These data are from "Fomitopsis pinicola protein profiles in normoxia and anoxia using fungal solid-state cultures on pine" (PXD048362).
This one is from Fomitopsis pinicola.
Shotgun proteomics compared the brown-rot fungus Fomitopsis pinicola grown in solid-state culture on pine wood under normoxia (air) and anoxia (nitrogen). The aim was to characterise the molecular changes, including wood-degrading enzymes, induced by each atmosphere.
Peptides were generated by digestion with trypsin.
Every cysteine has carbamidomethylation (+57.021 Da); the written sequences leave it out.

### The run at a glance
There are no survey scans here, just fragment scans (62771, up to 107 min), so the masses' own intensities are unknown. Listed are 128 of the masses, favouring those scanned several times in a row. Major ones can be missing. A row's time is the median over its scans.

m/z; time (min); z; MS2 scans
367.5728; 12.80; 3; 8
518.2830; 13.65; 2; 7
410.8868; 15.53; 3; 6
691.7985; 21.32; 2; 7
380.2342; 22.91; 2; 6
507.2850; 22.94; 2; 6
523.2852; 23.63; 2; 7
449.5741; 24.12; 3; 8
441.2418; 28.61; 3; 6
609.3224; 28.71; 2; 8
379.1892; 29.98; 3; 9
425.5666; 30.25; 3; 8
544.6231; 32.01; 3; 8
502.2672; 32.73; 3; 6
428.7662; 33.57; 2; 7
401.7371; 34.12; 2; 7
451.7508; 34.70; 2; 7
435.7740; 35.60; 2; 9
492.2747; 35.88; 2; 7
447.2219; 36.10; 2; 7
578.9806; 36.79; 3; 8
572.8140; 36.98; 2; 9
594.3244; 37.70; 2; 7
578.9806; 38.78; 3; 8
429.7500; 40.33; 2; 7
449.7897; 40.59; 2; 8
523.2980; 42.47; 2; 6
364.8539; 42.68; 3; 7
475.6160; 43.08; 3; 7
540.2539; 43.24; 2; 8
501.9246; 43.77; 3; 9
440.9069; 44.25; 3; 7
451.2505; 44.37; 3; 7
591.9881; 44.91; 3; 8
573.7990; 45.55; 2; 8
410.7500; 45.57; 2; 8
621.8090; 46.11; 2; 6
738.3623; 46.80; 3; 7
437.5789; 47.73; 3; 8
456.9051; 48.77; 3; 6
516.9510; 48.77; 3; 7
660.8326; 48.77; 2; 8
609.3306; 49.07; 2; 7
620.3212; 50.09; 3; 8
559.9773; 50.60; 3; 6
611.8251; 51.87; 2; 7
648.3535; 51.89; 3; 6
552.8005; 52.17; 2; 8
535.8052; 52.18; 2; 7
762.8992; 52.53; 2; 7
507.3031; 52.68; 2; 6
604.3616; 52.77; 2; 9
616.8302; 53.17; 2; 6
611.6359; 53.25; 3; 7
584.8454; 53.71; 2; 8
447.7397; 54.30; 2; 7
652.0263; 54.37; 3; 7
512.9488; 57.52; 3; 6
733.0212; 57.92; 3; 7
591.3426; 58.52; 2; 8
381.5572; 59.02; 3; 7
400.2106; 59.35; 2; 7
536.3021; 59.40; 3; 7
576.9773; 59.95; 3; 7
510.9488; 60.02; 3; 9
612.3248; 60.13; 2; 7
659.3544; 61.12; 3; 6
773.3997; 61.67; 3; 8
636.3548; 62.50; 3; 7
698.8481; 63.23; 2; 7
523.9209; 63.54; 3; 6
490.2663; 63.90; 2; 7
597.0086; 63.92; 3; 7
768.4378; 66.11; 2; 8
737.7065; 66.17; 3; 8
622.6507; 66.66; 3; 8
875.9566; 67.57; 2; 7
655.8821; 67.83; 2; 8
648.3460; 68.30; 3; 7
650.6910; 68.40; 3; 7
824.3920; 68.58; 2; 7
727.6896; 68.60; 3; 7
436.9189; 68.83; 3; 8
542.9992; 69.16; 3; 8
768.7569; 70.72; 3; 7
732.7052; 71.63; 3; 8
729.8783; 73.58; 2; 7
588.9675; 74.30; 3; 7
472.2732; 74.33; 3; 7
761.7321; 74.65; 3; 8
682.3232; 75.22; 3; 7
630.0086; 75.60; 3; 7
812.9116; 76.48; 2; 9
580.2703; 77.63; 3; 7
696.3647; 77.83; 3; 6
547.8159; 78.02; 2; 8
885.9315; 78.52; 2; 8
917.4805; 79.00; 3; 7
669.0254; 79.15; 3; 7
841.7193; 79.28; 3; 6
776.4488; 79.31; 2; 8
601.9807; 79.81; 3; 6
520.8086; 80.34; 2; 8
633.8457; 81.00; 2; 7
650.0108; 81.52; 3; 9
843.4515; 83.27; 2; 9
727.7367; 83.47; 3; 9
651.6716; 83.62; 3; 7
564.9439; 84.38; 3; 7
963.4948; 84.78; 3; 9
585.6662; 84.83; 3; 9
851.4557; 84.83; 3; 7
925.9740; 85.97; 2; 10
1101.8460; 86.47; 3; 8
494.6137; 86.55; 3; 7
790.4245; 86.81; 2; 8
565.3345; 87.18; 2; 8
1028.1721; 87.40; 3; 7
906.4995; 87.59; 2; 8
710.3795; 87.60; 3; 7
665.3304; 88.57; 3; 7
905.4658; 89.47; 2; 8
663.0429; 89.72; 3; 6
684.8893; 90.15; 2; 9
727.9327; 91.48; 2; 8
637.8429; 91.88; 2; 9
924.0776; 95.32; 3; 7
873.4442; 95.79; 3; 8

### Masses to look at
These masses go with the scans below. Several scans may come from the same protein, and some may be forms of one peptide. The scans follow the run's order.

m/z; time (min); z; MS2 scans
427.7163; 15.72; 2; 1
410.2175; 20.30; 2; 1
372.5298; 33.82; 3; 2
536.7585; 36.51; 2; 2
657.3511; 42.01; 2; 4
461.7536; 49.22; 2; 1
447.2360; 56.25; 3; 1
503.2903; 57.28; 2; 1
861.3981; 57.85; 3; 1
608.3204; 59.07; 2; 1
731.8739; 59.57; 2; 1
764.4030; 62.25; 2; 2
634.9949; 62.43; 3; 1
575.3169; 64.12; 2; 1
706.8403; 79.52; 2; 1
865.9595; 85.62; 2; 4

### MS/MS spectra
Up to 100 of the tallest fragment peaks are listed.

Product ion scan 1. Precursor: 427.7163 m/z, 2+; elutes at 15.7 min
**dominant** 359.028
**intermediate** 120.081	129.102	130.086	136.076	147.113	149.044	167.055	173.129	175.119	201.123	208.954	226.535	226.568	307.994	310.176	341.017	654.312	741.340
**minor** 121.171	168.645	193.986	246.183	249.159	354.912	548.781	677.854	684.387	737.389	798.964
Top hit: LSAASDYK [medium, 75%]; alternatively something else [very low, 25%]
Assignments:
m/z 129.102: y1-H2O
m/z 741.340: y7
m/z 173.129: a2
m/z 147.113: y1
m/z 654.312: y6
m/z 201.123: b2
m/z 136.076: Imm-Y
m/z 130.086: y1-NH3
m/z 310.176: y2

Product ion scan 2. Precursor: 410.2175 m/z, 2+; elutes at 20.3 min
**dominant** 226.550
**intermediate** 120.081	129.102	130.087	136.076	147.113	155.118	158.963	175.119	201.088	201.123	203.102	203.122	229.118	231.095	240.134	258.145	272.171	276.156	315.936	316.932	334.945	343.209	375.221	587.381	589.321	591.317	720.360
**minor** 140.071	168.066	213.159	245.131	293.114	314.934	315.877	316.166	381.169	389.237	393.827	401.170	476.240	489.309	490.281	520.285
Top hit: VEAMIEK [high, 98%]
Assignments:
m/z 201.123: a2
m/z 720.360: y6
m/z 276.156: y2
m/z 229.118: b2
m/z 258.145: y2-H2O
m/z 129.102: y1-H2O
m/z 147.113: y1
m/z 591.317: y5
m/z 130.087: y1-NH3
m/z 389.237: y3
m/z 520.285: y4
m/z 316.166: int(AMI)

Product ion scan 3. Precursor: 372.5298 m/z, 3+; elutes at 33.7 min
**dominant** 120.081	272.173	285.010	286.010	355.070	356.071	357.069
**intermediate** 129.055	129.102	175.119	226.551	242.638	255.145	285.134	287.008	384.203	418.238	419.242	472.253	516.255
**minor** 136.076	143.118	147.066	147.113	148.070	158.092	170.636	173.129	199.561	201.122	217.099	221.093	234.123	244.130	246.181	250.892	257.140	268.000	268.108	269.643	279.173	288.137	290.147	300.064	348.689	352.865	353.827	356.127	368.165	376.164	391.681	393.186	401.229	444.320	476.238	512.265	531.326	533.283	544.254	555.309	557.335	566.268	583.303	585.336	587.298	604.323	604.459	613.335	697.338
Top hit: FHVQANFPR [high, 99%]
Assignments:
m/z 120.081: Imm-F
m/z 272.173: y2
m/z 175.119: y1
m/z 285.134: b2
m/z 384.203: b3
m/z 419.242: y3
m/z 516.255: y4-NH3
m/z 255.145: y2-NH3
m/z 512.265: b4
m/z 401.229: y3-H2O
m/z 587.298: y5-NH3
m/z 583.303: b5
m/z 533.283: y4
m/z 604.323: y5
m/z 158.092: y1-NH3
m/z 257.140: a2
m/z 555.309: a5
m/z 697.338: b6
m/z 566.268: b5-NH3
m/z 476.238: y8-NH3^2+

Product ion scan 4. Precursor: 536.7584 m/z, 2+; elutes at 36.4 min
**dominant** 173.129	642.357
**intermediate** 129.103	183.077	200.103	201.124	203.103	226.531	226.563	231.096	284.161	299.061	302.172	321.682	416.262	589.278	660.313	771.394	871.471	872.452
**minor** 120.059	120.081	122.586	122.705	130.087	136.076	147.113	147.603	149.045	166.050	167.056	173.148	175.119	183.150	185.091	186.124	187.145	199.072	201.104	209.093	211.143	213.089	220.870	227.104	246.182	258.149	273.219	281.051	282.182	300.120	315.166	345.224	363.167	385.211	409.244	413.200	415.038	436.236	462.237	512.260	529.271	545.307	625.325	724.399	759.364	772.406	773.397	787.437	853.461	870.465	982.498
Top hit: SDPLAPMGER [fairly high, 90%]
Assignments:
m/z 589.278: y5
m/z 660.313: y6
m/z 175.119: y1
m/z 385.211: a4
m/z 773.397: y7
m/z 300.120: b3
m/z 413.200: b4

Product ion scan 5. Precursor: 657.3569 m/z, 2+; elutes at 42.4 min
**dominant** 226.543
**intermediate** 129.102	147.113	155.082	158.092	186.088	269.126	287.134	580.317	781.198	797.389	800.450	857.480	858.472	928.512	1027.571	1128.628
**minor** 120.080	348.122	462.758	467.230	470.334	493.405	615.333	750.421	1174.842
Top hit: NATVAGPGGELSIK [fairly high, 90%]
Assignments:
m/z 269.126: b3-H2O
m/z 928.512: y10
m/z 857.480: y9
m/z 129.102: y1-H2O
m/z 147.113: y1
m/z 1027.571: y11
m/z 186.088: b2
m/z 158.092: a2
m/z 155.082: int(GP)
m/z 800.450: y8
m/z 287.134: b3
m/z 1128.628: y12

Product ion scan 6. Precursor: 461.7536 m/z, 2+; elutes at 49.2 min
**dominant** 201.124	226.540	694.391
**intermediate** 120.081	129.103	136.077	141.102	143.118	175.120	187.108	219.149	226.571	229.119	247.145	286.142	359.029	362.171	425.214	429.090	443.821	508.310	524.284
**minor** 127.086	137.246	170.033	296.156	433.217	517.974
Top hit: DLGIVYSR [high, 99%]
Assignments:
m/z 201.124: a2
m/z 694.391: y6
m/z 524.284: y4
m/z 175.120: y1
m/z 229.119: b2
m/z 286.142: b3
m/z 136.077: Imm-Y
m/z 425.214: y3

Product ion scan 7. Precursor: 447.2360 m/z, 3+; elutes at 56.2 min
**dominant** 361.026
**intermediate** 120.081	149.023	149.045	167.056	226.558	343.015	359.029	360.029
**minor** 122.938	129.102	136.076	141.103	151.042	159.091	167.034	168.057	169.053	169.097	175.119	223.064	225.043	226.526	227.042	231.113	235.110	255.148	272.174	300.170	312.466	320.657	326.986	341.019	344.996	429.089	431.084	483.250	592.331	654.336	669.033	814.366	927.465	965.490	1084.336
Top hit: LWLICHNLDR [fairly high, 90%]
Assignments:
m/z 272.174: a2
m/z 654.336: y5
m/z 175.119: y1
m/z 814.366: y6
m/z 159.091: Imm-W
m/z 300.170: b2

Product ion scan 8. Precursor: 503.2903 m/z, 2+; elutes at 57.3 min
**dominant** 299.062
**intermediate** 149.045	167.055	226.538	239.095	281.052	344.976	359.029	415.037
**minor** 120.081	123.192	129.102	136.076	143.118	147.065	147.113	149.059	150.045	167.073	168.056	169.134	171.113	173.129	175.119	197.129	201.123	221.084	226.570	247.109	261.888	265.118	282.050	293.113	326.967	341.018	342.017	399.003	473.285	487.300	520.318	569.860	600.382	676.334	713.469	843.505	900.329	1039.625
Top hit: EYLLAQIR [fairly high, 85%]; alternatively something else [very low, 15%]
Assignments:
m/z 600.382: y5
m/z 265.118: a2
m/z 487.300: y4
m/z 713.469: y6
m/z 175.119: y1
m/z 136.076: Imm-Y
m/z 293.113: b2

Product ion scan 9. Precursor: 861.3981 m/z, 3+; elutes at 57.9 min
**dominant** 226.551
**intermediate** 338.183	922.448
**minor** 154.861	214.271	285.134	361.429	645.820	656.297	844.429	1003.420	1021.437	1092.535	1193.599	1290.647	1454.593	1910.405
Top hit: FHEEIYSDPSSPTGLNQNLDYR [fairly high, 90%]
Assignments:
m/z 338.183: y2
m/z 922.448: y7
m/z 1290.647: y11
m/z 1021.437: b8
m/z 656.297: b5
m/z 645.820: y11^2+
m/z 1193.599: y10
m/z 285.134: b2
m/z 1003.420: b8-H2O
m/z 1092.535: y9

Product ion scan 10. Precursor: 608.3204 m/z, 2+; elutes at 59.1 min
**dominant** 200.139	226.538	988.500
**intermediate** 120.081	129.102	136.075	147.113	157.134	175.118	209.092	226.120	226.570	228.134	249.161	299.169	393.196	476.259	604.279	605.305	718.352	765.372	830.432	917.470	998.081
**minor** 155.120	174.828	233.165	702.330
Top hit: NIASLIDEANR [high, 99%]
Assignments:
m/z 200.139: a2
m/z 988.500: y9
m/z 917.470: y8
m/z 228.134: b2
m/z 175.118: y1
m/z 830.432: y7
m/z 604.279: y5
m/z 299.169: b3

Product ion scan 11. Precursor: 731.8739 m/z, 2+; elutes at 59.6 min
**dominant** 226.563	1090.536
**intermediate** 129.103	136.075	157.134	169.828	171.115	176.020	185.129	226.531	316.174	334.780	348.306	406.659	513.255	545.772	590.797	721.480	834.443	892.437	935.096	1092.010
Top hit: IASTPTCIELAMR [fairly high, 90%]
Assignments:
m/z 1090.536: y9
m/z 185.129: b2
m/z 545.772: y9^2+
m/z 892.437: y7
m/z 157.134: a2

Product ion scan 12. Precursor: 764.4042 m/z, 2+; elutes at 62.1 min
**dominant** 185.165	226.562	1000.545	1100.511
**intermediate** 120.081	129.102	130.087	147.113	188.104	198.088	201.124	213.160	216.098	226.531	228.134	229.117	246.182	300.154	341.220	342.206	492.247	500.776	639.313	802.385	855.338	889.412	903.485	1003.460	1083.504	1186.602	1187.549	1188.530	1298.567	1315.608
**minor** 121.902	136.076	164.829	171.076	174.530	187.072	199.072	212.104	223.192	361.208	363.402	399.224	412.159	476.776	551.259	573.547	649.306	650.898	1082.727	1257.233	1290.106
Top hit: DILGEPGSLTTTAPR [fairly high, 90%]
Assignments:
m/z 1000.545: y10
m/z 229.117: b2
m/z 201.124: a2
m/z 1186.602: y12
m/z 300.154: int(LGE)
m/z 500.776: y10^2+
m/z 903.485: y9
m/z 342.206: b3
m/z 399.224: b4

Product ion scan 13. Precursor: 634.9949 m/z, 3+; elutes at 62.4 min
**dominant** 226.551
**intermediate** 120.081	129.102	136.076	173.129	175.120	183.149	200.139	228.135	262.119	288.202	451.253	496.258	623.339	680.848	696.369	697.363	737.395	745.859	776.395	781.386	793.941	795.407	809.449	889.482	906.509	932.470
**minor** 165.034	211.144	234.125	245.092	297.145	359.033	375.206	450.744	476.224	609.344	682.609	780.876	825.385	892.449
Top hit: ELHNPYAATPLSIASYR [fairly high, 90%]
Assignments:
m/z 906.509: y8
m/z 696.369: y6
m/z 175.120: y1
m/z 136.076: Imm-Y
m/z 496.258: y4
m/z 889.482: y8-NH3
m/z 809.449: y7
m/z 825.385: b7
m/z 476.224: b4-H2O
m/z 609.344: y5

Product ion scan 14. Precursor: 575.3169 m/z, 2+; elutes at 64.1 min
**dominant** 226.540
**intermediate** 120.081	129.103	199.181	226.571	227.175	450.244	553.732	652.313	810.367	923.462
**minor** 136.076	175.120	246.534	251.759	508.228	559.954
Top hit: LLLSASDAFGR [high, 99%]
Assignments:
m/z 810.367: y8
m/z 923.462: y9
m/z 199.181: a2
m/z 227.175: b2
m/z 450.244: y4
m/z 652.313: y6
m/z 120.081: Imm-F
m/z 175.120: y1

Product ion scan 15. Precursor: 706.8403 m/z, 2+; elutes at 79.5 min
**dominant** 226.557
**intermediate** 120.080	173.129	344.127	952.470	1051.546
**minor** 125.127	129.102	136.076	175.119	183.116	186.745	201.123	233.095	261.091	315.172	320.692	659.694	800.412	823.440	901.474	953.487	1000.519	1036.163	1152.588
Top hit: EMTVEDITTAFR [fairly high, 90%]
Assignments:
m/z 120.080: Imm-F
m/z 952.470: y8
m/z 344.127: b3-H2O
m/z 1051.546: y9
m/z 233.095: a2
m/z 1152.588: y10
m/z 823.440: y7
m/z 175.119: y1
m/z 261.091: b2

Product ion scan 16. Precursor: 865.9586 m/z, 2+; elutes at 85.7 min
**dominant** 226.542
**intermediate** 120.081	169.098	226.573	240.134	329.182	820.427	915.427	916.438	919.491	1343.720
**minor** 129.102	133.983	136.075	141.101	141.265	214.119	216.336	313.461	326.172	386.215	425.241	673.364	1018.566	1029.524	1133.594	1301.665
Top hit: TTNAPIDVVFSSLPGGR [fairly high, 90%]
Assignments:
m/z 1343.720: y13
m/z 820.427: y8
m/z 919.491: y9
m/z 120.081: Imm-F
m/z 1133.594: y11
m/z 386.215: y4
m/z 673.364: y7
m/z 1018.566: y10
m/z 326.172: int(PID)
m/z 425.241: int(PIDV)

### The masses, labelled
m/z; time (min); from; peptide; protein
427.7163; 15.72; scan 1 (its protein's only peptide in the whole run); LSAASDYK (uncertain); 4-nitrophenylphosphatase (S8DYZ2), if the peptide is right (rests on one peptide)
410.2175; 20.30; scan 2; VEAMIEK; MYND-type domain-containing protein (S8E4E2)
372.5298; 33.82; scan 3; FHVQANFPR; Uncharacterized protein (S8FHI6)
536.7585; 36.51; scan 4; SDPLAPMGER; Uncharacterized protein (S8FHI6)
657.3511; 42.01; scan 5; NATVAGPGGELSIK; Sin3 associated polypeptide p18 (S8FRC0)
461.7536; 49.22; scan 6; DLGIVYSR; Sin3 associated polypeptide p18 (S8FRC0)
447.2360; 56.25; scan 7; LWLICHNLDR; Xylanolytic transcriptional activator regulatory domain-containing protein (S8DK21)
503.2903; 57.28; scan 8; EYLLAQIR; Xylanolytic transcriptional activator regulatory domain-containing protein (S8DK21)
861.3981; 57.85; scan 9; FHEEIYSDPSSPTGLNQNLDYR; Xylanolytic transcriptional activator regulatory domain-containing protein (S8DK21)
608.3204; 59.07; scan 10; NIASLIDEANR; MYND-type domain-containing protein (S8E4E2)
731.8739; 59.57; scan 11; IASTPTCIELAMR; MYND-type domain-containing protein (S8E4E2)
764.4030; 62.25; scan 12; DILGEPGSLTTTAPR; Sin3 associated polypeptide p18 (S8FRC0)
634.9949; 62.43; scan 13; ELHNPYAATPLSIASYR; Xylanolytic transcriptional activator regulatory domain-containing protein (S8DK21)
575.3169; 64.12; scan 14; LLLSASDAFGR; ABC transporter domain-containing protein (S8E2Q7)
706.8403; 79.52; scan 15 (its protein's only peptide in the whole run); EMTVEDITTAFR; 2-isopropylmalate synthase (A0A165S028) (rests on one peptide)
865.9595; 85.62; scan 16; TTNAPIDVVFSSLPGGR; Uncharacterized protein (S8FHI6)

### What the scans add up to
- Scans 2, 10 and 11: 3 peptides of MYND-type domain-containing protein (FOMPIDRAFT_1109036, S8E4E2, Fomitopsis schrenkii). These scans cover residues 140-152, 474-484 and 531-537 of its 555 residues.
- Scans 3, 4 and 16: 3 peptides of Uncharacterized protein (FOMPIDRAFT_90068, S8FHI6, Fomitopsis schrenkii). These scans cover residues 207-225 and 400-416 of its 507 residues.
- Scans 5, 6 and 12: 3 peptides of Sin3 associated polypeptide p18 (FOMPIDRAFT_1030248, S8FRC0, Fomitopsis schrenkii). These scans cover residues 101-123 and 159-172 of its 285 residues.
- Scans 7, 8, 9 and 13: 4 peptides of Xylanolytic transcriptional activator regulatory domain-containing protein (FOMPIDRAFT_63796, S8DK21, Fomitopsis schrenkii). These scans cover residues 37-44, 56-72, 371-380 and 431-452 of its 781 residues.